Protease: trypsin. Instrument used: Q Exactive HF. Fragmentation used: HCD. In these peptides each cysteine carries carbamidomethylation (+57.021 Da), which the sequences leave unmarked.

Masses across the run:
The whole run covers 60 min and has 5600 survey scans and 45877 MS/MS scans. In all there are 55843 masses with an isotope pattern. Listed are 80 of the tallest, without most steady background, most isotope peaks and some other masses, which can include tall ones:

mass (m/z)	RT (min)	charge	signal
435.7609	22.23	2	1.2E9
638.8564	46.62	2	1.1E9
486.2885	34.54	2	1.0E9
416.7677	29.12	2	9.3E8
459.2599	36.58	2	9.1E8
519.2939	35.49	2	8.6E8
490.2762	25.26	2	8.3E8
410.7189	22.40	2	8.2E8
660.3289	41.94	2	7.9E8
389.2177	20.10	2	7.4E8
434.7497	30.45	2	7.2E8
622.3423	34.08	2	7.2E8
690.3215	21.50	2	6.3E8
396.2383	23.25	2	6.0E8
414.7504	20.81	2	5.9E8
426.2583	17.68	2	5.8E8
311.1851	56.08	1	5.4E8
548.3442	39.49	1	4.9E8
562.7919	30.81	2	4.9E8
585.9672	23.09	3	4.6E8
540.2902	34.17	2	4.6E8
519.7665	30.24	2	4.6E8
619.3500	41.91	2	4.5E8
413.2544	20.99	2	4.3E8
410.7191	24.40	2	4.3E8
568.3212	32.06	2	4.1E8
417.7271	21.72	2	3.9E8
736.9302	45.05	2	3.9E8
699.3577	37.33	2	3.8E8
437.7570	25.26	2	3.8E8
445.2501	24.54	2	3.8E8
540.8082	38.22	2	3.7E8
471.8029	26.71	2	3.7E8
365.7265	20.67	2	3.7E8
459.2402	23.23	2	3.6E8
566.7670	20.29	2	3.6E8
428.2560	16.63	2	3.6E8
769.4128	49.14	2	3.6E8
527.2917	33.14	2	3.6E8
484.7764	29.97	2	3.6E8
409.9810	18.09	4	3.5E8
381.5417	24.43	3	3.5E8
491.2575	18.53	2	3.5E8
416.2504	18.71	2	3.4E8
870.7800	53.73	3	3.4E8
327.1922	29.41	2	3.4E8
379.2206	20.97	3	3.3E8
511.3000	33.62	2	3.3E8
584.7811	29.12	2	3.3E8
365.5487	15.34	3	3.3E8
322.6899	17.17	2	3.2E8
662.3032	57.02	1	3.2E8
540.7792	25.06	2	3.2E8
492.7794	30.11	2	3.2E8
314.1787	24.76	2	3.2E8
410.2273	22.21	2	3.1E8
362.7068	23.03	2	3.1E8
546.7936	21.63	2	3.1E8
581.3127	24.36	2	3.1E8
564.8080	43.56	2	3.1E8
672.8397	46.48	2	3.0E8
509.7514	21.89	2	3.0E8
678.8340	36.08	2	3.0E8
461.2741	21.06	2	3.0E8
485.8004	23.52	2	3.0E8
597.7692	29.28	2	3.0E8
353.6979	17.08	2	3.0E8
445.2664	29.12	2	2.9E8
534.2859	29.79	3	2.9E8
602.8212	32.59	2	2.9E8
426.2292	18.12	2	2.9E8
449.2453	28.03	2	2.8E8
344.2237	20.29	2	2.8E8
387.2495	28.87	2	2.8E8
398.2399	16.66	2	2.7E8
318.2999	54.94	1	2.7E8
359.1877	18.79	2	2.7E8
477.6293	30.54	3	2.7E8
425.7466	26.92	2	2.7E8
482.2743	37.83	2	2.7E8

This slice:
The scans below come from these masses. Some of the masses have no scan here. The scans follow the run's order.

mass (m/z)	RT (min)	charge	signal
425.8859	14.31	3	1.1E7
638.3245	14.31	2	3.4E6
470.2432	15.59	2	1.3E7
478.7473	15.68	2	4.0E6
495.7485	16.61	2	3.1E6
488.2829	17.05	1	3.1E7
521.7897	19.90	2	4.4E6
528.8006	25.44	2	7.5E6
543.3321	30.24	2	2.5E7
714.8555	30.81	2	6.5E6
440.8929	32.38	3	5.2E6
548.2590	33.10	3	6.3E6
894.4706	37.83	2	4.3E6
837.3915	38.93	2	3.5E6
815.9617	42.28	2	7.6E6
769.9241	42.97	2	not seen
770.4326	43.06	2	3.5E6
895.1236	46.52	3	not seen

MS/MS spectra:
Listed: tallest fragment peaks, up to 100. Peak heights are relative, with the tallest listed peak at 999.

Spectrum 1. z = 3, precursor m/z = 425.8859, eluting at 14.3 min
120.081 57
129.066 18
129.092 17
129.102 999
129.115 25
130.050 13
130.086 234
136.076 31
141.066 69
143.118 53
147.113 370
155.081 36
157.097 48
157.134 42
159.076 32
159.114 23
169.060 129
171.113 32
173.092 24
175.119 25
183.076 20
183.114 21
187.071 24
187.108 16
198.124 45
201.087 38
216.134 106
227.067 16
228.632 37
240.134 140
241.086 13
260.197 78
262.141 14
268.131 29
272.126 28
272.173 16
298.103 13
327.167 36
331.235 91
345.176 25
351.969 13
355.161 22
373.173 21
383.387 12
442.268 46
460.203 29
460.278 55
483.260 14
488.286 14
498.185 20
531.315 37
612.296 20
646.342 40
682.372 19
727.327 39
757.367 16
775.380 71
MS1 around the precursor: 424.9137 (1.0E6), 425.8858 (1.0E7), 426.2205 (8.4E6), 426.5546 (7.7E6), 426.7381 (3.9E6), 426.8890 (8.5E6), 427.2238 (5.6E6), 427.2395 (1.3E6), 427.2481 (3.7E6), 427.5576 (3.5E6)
Best match: EGVSKEDAEALK
P(correct): 0.99
Other possibilities: none close
Annotation: y1-H2O 129.10, y1-NH3 130.09, y1 147.11, a2 159.08, b2-H2O 169.06, b2 187.07, y2 260.20, b3-H2O 268.13, int. AEA 272.13, y3 331.24, a4 345.18, b4-H2O 355.16, b4 373.17, y4-H2O 442.27, int. SKED 460.20, y4 460.28, b5-H2O 483.26, y5 531.32, b6-H2O 612.30, y6 646.34, b7-H2O 727.33, y7-H2O 757.37, y7 775.38

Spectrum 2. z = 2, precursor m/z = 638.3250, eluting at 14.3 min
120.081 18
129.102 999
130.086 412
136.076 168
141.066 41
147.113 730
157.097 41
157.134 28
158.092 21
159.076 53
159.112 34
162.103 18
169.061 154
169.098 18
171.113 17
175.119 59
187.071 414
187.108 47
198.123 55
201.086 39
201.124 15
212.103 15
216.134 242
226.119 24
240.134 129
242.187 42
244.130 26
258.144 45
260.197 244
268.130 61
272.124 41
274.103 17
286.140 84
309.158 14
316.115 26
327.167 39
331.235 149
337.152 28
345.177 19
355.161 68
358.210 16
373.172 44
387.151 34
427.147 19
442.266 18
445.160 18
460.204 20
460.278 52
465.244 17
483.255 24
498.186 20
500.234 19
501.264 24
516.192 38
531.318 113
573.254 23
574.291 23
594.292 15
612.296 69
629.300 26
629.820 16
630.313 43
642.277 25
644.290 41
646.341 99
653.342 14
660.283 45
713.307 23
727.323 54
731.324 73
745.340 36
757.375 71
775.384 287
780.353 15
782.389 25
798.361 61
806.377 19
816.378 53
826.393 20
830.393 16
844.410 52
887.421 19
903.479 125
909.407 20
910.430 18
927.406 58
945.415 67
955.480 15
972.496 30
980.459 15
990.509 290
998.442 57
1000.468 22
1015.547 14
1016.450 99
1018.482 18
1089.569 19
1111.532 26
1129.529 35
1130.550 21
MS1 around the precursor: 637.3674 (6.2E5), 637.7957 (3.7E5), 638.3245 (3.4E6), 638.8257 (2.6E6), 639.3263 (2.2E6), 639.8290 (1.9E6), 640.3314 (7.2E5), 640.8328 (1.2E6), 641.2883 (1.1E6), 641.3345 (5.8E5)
The same neutral mass as scan 1, at another charge and at about the same time. Recurring here: that scan's b4, y1, y2, y3, y4, y5, y6 and y7.
Best match: EGVSKEDAEALK
P(correct): 0.99
Other possibilities: none close
Annotation: y1-H2O 129.10, y1-NH3 130.09, y1 147.11, int. GV 157.10, a2 159.08, int. VS-CO 159.11, b2-H2O 169.06, int. VS-H2O 169.10, b2 187.07, int. VS 187.11, int. SK-H2O 198.12, int. AE 201.09, int. SK 216.13, int. GVS-H2O 226.12, y2-H2O 242.19, int. GVS 244.13, a3 258.14, y2 260.20, b3-H2O 268.13, int. AEA 272.12, b3 286.14, int. EDA 316.12, y3 331.24, a4 345.18, b4-H2O 355.16, b4 373.17, int. DAEA 387.15, y4-H2O 442.27, int. EDAE 445.16, int. SKED 460.20, y4 460.28, b5-H2O 483.26, b5 501.26, y5 531.32, b6-H2O 612.30, b6 630.31, y6 646.34, b7-H2O 727.32, b7 745.34, y7-H2O 757.38, y7 775.38, b8-H2O 798.36, b8 816.38, y8 903.48, b9-H2O 927.41, b9 945.42, y9-H2O 972.50, y9 990.51, b10-H2O 998.44, b10 1016.45, y10 1089.57, b11-H2O 1111.53, b11 1129.53

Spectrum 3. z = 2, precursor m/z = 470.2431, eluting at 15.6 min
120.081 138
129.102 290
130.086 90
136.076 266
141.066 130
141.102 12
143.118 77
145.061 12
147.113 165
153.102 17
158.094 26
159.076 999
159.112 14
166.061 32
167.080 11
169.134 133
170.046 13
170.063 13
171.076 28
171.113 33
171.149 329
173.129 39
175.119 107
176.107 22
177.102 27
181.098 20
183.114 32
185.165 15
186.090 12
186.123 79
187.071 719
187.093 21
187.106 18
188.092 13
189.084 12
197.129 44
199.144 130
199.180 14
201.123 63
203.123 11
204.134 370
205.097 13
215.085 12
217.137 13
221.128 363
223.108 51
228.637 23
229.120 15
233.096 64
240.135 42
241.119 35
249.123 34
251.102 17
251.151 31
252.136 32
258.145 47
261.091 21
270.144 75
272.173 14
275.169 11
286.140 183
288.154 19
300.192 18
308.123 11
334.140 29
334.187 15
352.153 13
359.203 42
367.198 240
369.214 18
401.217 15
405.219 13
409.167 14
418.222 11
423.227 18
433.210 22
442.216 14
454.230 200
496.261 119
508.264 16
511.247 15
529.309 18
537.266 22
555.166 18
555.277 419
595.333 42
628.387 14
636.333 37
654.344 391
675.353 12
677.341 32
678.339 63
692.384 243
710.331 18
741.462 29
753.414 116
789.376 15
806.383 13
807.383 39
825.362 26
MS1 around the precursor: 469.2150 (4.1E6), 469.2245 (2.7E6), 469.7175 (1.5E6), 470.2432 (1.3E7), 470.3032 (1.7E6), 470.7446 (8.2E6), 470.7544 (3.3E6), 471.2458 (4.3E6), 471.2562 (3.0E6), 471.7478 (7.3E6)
Best match: DAVVTSYGK
P(correct): 0.99
Other possibilities: none close
Annotation: y1-H2O 129.10, y1-NH3 130.09, imm Y 136.08, int. AV-CO 143.12, y1 147.11, a2 159.08, int. AV 171.11, int. VV-CO 171.15, int. VT-CO 173.13, int. VT-H2O 183.11, y2-H2O 186.12, b2 187.07, y2-NH3 187.11, int. VV 199.14, int. VT 201.12, y2 204.13, int. SY-CO 223.11, int. SY 251.10, a3 258.15, int. VTS-H2O 270.14, b3 286.14, int. VTS 288.15, int. VVT 300.19, int. SYG 308.12, int. TSY-H2O 334.14, int. TSY 352.15, y3 367.20, y4 454.23, y5-H2O 537.27, y5 555.28, y6-H2O 636.33, y6 654.34, y7 753.41

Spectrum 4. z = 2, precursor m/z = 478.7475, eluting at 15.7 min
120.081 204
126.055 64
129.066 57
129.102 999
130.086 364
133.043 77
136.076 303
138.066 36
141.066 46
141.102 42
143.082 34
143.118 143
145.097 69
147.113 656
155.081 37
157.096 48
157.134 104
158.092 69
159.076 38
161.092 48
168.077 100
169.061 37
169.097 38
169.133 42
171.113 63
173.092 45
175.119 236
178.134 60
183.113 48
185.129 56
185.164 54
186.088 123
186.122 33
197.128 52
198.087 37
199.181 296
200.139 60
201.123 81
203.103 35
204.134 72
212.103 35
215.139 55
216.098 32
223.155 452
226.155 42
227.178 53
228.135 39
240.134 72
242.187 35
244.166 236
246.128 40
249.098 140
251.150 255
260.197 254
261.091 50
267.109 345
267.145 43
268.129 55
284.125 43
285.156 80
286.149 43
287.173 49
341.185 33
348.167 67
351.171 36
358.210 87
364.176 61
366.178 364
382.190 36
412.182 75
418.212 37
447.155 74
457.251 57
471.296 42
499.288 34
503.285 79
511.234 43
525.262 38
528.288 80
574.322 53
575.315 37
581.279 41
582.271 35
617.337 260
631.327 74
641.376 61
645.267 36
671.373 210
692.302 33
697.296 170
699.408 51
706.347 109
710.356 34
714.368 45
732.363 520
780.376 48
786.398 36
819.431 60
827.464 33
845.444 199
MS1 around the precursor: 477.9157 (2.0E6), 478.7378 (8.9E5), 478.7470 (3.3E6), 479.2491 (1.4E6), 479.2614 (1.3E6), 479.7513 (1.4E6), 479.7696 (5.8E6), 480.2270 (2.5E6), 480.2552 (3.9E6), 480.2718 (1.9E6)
Best match: HIMEADIK
P(correct): 0.99
Other possibilities: none close
Annotation: y1-H2O 129.10, y1-NH3 130.09, y1 147.11, a2 223.16, y2-H2O 242.19, b2 251.15, y2 260.20, b3-H2O 364.18, b3 382.19, int. MEAD 447.16, b4 511.23, b5 582.27, b6 697.30, y6 706.35, y7 819.43
Apparently also in the isolation window: AKELGATECINPK (3+), giving b2 200.14, y2 244.17, y3 358.21, y4 471.30, b5 499.29, y5 631.33, b7 671.37

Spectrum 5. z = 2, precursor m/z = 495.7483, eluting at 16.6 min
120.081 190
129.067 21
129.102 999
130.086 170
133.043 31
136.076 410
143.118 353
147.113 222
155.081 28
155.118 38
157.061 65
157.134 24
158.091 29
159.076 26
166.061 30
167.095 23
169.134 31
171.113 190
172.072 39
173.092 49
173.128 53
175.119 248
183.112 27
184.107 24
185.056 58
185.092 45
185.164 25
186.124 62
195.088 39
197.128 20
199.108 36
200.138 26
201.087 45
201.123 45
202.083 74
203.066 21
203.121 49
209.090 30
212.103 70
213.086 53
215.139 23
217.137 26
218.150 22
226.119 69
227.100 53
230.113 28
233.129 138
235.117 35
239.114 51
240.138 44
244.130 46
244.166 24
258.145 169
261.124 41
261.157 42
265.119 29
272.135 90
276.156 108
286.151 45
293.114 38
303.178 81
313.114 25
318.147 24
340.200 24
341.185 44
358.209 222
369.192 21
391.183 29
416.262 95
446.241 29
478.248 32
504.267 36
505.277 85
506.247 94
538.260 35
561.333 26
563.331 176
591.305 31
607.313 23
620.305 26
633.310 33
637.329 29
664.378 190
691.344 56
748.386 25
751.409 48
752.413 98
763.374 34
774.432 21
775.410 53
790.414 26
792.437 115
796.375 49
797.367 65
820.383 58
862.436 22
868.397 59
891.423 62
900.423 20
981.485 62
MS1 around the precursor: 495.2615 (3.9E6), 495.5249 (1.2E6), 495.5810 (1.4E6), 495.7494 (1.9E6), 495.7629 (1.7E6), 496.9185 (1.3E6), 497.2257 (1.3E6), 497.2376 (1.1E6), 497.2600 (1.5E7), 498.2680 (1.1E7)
Best match: VAEADFPNK
P(correct): 0.99
Other possibilities: none close
Annotation: imm F 120.08, y1-H2O 129.10, y1-NH3 130.09, a2 143.12, y1 147.11, b2 171.11, y2-NH3 244.13, y2 261.16, y3-H2O 340.20, y3-NH3 341.19, y3 358.21, y4 505.28, y5 620.31, y6 691.34, y7 820.38, y8 891.42

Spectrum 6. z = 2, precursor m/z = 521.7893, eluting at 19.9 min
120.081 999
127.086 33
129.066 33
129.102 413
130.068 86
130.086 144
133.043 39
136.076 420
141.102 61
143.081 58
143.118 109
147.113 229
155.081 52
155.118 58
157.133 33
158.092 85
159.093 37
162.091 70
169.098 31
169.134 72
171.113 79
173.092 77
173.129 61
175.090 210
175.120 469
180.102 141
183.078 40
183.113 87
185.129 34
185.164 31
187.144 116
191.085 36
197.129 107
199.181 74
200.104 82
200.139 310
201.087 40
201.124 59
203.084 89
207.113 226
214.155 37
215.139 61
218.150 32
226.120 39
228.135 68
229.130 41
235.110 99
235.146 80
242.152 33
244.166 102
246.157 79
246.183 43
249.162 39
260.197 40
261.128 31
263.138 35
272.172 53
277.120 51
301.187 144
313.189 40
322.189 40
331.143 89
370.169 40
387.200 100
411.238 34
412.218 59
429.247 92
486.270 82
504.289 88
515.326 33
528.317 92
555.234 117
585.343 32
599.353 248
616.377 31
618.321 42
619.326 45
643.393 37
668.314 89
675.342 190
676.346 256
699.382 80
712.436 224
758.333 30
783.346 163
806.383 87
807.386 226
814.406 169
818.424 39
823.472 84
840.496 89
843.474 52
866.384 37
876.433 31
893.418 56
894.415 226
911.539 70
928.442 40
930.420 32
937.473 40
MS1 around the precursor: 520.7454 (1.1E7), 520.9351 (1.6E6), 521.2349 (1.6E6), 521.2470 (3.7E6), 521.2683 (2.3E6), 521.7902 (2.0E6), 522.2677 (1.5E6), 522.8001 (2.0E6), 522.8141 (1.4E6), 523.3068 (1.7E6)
Best match: MAQLAVQGPK
P(correct): 0.99
Other possibilities: none close
Annotation: y1-H2O 129.10, y1-NH3 130.09, y1 147.11, a2 175.09, b2 203.08, y2 244.17, y3 301.19, b3 331.14, y4-H2O 411.24, y4-NH3 412.22, y4 429.25, y5 528.32, y6 599.35, y7 712.44, y8-NH3 823.47, y8 840.50, y9 911.54

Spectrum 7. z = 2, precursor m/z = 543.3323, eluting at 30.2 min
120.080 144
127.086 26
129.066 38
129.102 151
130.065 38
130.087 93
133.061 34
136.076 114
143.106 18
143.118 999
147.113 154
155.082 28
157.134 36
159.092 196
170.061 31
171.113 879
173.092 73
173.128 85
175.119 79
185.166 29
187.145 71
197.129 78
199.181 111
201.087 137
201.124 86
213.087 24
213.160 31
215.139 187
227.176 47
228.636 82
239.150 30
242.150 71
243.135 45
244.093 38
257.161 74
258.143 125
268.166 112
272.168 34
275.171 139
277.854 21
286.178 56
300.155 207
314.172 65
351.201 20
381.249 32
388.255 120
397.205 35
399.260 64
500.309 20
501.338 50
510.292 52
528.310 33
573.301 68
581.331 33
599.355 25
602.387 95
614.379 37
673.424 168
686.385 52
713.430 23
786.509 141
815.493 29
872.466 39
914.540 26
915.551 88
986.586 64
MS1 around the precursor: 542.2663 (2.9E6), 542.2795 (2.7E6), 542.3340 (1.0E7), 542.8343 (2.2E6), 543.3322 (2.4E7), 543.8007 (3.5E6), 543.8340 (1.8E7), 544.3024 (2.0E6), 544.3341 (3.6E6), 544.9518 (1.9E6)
Best match: VAELATLIQK
P(correct): 0.99
Other possibilities: none close
Annotation: y1-H2O 129.10, y1-NH3 130.09, a2 143.12, y1 147.11, int. AT-H2O 155.08, b2 171.11, int. AT 173.09, int. TL-CO 187.15, int. TL-H2O 197.13, int. LI-CO 199.18, int. AE 201.09, int. TL 215.14, int. LI 227.18, int. IQ 242.15, int. EL 243.14, y2-H2O 257.16, y2-NH3 258.14, int. LAT-H2O 268.17, y2 275.17, int. LAT 286.18, b3 300.16, int. AEL 314.17, y3 388.26, int. LATL 399.26, y4 501.34, y5 602.39, y6 673.42, y7 786.51, y8 915.55, y9 986.59

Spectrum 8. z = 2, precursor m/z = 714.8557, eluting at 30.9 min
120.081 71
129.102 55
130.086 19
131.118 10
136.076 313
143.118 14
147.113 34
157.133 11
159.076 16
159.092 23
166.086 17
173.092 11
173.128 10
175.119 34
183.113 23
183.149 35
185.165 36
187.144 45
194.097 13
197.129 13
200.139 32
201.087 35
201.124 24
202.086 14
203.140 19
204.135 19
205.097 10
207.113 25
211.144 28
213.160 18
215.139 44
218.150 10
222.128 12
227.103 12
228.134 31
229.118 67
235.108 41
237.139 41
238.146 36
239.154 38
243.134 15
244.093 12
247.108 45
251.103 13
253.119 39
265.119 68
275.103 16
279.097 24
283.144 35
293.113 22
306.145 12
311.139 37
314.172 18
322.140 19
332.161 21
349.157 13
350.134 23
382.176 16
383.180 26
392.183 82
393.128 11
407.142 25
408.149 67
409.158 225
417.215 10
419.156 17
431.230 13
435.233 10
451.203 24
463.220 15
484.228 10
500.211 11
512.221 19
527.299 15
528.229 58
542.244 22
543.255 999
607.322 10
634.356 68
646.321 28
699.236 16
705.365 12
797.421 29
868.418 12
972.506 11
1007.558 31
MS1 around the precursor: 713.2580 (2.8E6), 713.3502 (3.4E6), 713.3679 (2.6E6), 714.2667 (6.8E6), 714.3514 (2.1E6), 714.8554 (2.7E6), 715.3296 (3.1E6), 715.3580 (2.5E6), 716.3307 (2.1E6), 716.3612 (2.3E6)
Best match: EYEPLYPYAVGK
P(correct): 0.99
Other possibilities: none close
Annotation: y1-H2O 129.10, y1-NH3 130.09, imm Y 136.08, y1 147.11, y2 204.14, a2 265.12, b2-H2O 275.10, b2 293.11, y6 634.36, y7 797.42, y9 1007.56

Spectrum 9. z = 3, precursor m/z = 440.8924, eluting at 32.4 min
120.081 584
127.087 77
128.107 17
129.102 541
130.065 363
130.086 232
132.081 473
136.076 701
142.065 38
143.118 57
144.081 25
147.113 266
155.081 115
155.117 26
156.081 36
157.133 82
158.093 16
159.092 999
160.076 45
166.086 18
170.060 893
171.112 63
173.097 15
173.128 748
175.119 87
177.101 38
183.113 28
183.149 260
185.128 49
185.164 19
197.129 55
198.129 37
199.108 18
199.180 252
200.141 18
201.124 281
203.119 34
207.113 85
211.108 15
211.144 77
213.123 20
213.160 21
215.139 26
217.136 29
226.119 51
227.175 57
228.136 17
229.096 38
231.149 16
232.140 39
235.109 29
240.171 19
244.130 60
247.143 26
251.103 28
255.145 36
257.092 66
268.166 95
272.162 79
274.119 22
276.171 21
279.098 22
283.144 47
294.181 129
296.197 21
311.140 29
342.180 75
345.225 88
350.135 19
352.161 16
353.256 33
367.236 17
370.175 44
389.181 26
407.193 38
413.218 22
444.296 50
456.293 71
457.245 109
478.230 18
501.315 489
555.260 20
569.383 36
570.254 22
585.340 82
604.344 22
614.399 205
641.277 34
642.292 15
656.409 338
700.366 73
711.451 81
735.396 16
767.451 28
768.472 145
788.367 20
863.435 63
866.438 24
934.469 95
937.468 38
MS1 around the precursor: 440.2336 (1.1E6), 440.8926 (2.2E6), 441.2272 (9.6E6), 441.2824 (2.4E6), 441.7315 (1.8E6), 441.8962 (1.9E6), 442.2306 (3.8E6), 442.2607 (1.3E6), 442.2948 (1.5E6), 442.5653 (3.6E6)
Best match: WSLAYDKYFK
P(correct): 0.99
Other possibilities: none close
Annotation: imm F 120.08, y1-H2O 129.10, y1-NH3 130.09, imm Y 136.08, y1 147.11, imm W 159.09, int. SLA 272.16, b2 274.12, y2-H2O 276.17, y2 294.18, int. AYD 350.14, int. YDK 407.19, y3 457.25, int. AYDK 478.23, int. YDKY 570.25, y4 585.34, y5 700.37, y6 863.44, y7 934.47

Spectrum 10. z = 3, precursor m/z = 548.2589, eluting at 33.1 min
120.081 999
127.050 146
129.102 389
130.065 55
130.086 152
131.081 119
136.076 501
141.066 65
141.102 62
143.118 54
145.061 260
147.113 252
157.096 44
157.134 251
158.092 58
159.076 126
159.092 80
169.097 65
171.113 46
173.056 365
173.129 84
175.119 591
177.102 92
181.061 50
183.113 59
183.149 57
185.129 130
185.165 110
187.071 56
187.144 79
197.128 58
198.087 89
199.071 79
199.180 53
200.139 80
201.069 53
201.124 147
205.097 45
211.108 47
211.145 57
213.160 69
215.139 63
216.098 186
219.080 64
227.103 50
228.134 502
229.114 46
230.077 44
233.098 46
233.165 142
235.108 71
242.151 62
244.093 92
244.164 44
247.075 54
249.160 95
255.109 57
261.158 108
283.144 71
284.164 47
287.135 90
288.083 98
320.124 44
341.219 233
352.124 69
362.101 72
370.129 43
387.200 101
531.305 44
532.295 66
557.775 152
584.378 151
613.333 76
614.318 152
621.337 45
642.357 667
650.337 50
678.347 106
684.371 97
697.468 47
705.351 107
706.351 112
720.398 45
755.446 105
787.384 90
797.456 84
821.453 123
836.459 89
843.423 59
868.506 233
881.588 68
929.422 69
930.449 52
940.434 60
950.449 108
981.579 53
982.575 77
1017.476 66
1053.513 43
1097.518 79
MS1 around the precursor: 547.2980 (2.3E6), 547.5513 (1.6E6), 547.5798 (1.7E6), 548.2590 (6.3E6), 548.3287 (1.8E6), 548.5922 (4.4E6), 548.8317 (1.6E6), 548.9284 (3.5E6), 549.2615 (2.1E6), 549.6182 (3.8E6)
Best match: N(deam)GDGAIFYNFRPDR
P(correct): 0.80
Other possibilities: another sequence or form [0.20]
Annotation: imm F 120.08, imm Y 136.08, a2 145.06, y1-NH3 158.09, b2 173.06, y1 175.12, int. GDG 230.08, int. GAI 242.15, int. DGA 244.09, b3 288.08, y3 387.20, y8²⁺ 557.78, y9²⁺ 614.32, y11²⁺ 678.35, y6-NH3 787.38, y7-NH3 950.45, y8-NH3 1097.52

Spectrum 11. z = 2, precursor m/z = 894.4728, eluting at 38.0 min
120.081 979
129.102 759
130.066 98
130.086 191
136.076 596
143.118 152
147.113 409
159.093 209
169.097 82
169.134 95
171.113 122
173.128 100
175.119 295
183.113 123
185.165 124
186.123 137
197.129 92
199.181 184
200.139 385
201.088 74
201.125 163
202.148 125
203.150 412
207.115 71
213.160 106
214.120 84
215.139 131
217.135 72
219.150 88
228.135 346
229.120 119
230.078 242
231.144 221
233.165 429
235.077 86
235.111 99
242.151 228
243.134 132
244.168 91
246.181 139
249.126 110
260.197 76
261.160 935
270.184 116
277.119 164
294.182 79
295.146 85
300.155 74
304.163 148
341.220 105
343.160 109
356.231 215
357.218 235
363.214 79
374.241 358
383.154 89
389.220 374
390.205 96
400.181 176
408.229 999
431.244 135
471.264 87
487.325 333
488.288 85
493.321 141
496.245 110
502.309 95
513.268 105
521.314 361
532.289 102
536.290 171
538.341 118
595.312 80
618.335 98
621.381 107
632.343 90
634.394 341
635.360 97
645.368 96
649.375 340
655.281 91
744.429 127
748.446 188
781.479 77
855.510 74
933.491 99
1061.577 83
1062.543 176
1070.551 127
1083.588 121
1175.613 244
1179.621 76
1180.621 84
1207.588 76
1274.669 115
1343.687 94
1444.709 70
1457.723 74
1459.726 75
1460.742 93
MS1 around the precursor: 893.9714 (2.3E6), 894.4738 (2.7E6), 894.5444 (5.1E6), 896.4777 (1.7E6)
Best match: none found

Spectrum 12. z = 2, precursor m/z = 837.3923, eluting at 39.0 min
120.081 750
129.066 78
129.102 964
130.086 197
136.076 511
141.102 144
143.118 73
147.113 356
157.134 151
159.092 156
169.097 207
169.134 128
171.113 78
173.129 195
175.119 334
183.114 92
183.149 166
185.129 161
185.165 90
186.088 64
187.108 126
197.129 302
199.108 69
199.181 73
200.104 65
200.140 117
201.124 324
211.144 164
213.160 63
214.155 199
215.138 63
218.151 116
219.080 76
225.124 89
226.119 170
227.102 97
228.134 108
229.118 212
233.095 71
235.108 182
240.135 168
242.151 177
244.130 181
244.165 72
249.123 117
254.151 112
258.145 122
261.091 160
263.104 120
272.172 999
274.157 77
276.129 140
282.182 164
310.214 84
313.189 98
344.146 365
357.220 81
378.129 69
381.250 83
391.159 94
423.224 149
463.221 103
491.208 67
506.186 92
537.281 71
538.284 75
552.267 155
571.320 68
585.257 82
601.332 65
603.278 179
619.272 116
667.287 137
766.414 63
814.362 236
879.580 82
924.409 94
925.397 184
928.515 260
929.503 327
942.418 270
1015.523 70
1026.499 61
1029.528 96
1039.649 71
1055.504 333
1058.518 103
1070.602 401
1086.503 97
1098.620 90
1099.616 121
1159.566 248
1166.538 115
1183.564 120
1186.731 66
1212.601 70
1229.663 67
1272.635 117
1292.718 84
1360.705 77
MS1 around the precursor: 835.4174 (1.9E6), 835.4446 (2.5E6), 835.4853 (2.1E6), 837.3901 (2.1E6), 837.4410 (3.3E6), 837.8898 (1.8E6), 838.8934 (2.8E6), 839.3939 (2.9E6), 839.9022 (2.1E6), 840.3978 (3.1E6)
Best match: IDDFQIQFDEFEK
P(correct): 0.99
Other possibilities: none close
Annotation: imm F 120.08, y1-H2O 129.10, y1-NH3 130.09, y1 147.11, a2 201.12, b2 229.12, y2-H2O 258.15, b3 344.15, int. DDF 378.13, int. DFQ 391.16, y3 423.22, a4 463.22, b4 491.21, int. DDFQ 506.19, y4 552.27, b5 619.27, y5 667.29, y6 814.36, y7-H2O 924.41, y7-NH3 925.40, y7 942.42, y8 1055.50, y9-NH3 1166.54, y9 1183.56

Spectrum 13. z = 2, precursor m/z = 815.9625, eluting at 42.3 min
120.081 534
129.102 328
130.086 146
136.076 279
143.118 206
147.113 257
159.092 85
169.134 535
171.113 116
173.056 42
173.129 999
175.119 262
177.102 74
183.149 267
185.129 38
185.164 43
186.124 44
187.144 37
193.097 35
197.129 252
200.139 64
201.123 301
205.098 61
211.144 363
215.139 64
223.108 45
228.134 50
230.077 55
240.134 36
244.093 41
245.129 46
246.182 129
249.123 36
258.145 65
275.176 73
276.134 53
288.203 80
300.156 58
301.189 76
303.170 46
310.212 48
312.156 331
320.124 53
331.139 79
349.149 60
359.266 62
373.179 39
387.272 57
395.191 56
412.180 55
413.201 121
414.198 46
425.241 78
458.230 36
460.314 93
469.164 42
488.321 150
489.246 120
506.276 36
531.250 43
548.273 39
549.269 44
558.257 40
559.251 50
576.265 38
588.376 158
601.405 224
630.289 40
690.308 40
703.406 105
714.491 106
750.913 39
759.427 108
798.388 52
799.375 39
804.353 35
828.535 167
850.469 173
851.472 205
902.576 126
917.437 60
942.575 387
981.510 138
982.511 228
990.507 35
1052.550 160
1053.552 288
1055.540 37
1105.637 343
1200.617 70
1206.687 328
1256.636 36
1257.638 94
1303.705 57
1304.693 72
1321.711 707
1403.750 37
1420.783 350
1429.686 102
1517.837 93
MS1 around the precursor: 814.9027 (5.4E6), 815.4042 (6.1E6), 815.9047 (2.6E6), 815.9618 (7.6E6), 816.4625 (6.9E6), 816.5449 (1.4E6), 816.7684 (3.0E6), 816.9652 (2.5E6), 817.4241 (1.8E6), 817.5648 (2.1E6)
Best match: IPVDTYNNILTVLR
P(correct): 0.99
Other possibilities: none close
Annotation: imm Y 136.08, y1 175.12, a2 183.15, b2 211.14, y2 288.20, b3 310.21, int. PVD 312.16, y3 387.27, int. PVDT 413.20, b4 425.24, y4 488.32, int. PVDTY 576.27, y5 601.41, int. PVDTYN 690.31, y6 714.49, y13-NH3²⁺ 750.91, y13²⁺ 759.43, y7 828.54, b8 917.44, y8 942.58, y9 1105.64, y10 1206.69, y11-H2O 1303.71, y11-NH3 1304.69, y11 1321.71, y12-NH3 1403.75, y12 1420.78, y13 1517.84

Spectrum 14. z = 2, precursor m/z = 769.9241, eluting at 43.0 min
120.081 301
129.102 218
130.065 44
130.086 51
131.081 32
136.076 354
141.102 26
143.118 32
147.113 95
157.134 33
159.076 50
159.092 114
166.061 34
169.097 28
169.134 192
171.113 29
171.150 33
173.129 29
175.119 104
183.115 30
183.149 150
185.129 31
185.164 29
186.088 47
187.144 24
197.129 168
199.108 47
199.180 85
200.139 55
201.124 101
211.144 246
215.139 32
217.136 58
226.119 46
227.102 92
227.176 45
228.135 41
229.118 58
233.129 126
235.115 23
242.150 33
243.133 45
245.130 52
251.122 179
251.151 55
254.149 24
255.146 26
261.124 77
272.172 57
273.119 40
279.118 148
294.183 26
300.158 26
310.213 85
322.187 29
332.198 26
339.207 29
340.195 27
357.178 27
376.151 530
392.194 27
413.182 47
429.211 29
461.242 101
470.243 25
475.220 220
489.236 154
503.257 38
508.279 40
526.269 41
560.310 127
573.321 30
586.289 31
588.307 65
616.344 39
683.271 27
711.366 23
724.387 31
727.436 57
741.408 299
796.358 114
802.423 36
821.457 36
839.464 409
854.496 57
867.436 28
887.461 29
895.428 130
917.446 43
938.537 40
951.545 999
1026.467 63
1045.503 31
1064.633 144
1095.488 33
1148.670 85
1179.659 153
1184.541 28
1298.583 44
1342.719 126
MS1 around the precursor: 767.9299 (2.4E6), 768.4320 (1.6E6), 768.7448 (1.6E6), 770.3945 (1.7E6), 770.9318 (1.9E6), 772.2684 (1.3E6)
Best match: VPYDLPLPAGLMPR
P(correct): 0.99
Other possibilities: none close
Annotation: imm Y 136.08, a2 169.13, y1 175.12, b2 197.13, int. PAG 226.12, int. AGL 242.15, y2-NH3 255.15, y2 272.17, a3 332.20, int. PYD 376.15, int. PAGLM 470.24, b4 475.22, int. PYDL 489.24, a5 560.31, y5 573.32, int. PYDLP 586.29, b5 588.31, y7-NH3 724.39, y7 741.41, y8 854.50, y9 951.55, y10 1064.63, y11 1179.66, y12 1342.72

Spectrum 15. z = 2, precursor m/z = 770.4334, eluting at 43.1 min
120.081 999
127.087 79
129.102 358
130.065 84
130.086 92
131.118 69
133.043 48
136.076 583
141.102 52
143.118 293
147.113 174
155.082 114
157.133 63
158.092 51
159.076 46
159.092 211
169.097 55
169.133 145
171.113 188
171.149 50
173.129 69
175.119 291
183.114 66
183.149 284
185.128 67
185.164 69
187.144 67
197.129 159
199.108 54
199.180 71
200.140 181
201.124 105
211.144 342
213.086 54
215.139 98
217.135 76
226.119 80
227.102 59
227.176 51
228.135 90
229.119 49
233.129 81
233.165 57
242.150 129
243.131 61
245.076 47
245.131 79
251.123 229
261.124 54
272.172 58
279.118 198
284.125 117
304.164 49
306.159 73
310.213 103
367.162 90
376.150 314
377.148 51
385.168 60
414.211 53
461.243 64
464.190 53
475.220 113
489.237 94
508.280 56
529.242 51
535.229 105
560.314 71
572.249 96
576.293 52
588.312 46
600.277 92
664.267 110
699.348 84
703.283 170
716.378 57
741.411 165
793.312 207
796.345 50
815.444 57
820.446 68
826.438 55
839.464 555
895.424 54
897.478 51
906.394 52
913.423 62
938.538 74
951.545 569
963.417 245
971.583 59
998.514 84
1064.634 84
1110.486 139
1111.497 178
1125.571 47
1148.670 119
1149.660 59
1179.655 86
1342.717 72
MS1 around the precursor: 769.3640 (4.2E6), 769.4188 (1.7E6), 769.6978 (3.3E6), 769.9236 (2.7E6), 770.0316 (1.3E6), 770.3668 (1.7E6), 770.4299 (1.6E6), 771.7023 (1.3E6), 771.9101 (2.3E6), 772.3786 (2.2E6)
Best match: VPYDLPLPAGLMPR via the M+1 peak
P(correct): 0.90
Other possibilities: none close
Annotation: imm Y 136.08, y1-NH3 158.09, a2 169.13, y1 175.12, b2 197.13, y2 272.17, b4 475.22, y7 741.41, y9 951.55, y10 1064.63, y11 1179.66, y12 1342.72

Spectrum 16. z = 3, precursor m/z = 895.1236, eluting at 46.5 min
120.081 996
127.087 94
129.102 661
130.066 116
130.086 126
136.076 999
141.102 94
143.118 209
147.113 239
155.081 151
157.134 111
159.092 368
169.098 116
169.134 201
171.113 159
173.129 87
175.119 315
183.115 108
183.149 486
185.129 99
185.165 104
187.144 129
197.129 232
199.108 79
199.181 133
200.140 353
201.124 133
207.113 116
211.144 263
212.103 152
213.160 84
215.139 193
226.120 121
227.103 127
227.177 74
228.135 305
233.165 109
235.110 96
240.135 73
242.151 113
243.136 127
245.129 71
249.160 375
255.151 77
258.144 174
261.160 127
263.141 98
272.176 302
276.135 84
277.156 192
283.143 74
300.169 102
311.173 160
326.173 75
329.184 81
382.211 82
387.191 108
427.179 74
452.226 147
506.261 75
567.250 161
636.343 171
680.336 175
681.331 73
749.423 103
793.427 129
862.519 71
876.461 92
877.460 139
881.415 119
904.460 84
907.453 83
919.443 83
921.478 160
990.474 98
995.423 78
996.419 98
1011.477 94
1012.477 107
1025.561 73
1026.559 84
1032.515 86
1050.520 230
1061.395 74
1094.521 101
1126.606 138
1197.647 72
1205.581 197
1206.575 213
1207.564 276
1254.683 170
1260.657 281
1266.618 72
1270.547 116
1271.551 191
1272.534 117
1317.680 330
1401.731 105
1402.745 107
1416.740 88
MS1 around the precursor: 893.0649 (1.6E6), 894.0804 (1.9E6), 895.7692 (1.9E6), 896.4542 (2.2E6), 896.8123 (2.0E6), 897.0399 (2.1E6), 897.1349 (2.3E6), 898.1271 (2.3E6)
Best match: YIYDKCPALAAVGPIEQLLDYNR via the M+1 peak
P(correct): 0.99
Other possibilities: none close
Annotation: imm Y 136.08, y1 175.12, int. AVG 228.14, int. AAV 242.15, a2 249.16, b2 277.16, y3 452.23, y4 567.25, y5 680.34, y6 793.43, y7-NH3 904.46, y7 921.48, y8-H2O 1032.52, y8 1050.52, y10 1260.66, b11 1266.62, y11 1317.68, y12 1416.74

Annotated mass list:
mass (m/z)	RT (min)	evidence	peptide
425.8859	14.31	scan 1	EGVSKEDAEALK
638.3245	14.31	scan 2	EGVSKEDAEALK
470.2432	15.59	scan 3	DAVVTSYGK
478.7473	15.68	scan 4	HIMEADIK
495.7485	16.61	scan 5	VAEADFPNK
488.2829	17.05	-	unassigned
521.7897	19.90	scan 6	MAQLAVQGPK
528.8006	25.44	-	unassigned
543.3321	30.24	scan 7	VAELATLIQK
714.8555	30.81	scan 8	EYEPLYPYAVGK
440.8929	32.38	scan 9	WSLAYDKYFK
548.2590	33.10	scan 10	N(deam)GDGAIFYNFRPDR (uncertain)
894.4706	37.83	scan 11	unassigned
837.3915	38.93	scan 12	IDDFQIQFDEFEK
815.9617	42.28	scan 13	IPVDTYNNILTVLR
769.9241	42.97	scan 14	VPYDLPLPAGLMPR
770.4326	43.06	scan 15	VPYDLPLPAGLMPR via the M+1 peak
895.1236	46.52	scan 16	YIYDKCPALAAVGPIEQLLDYNR via the M+1 peak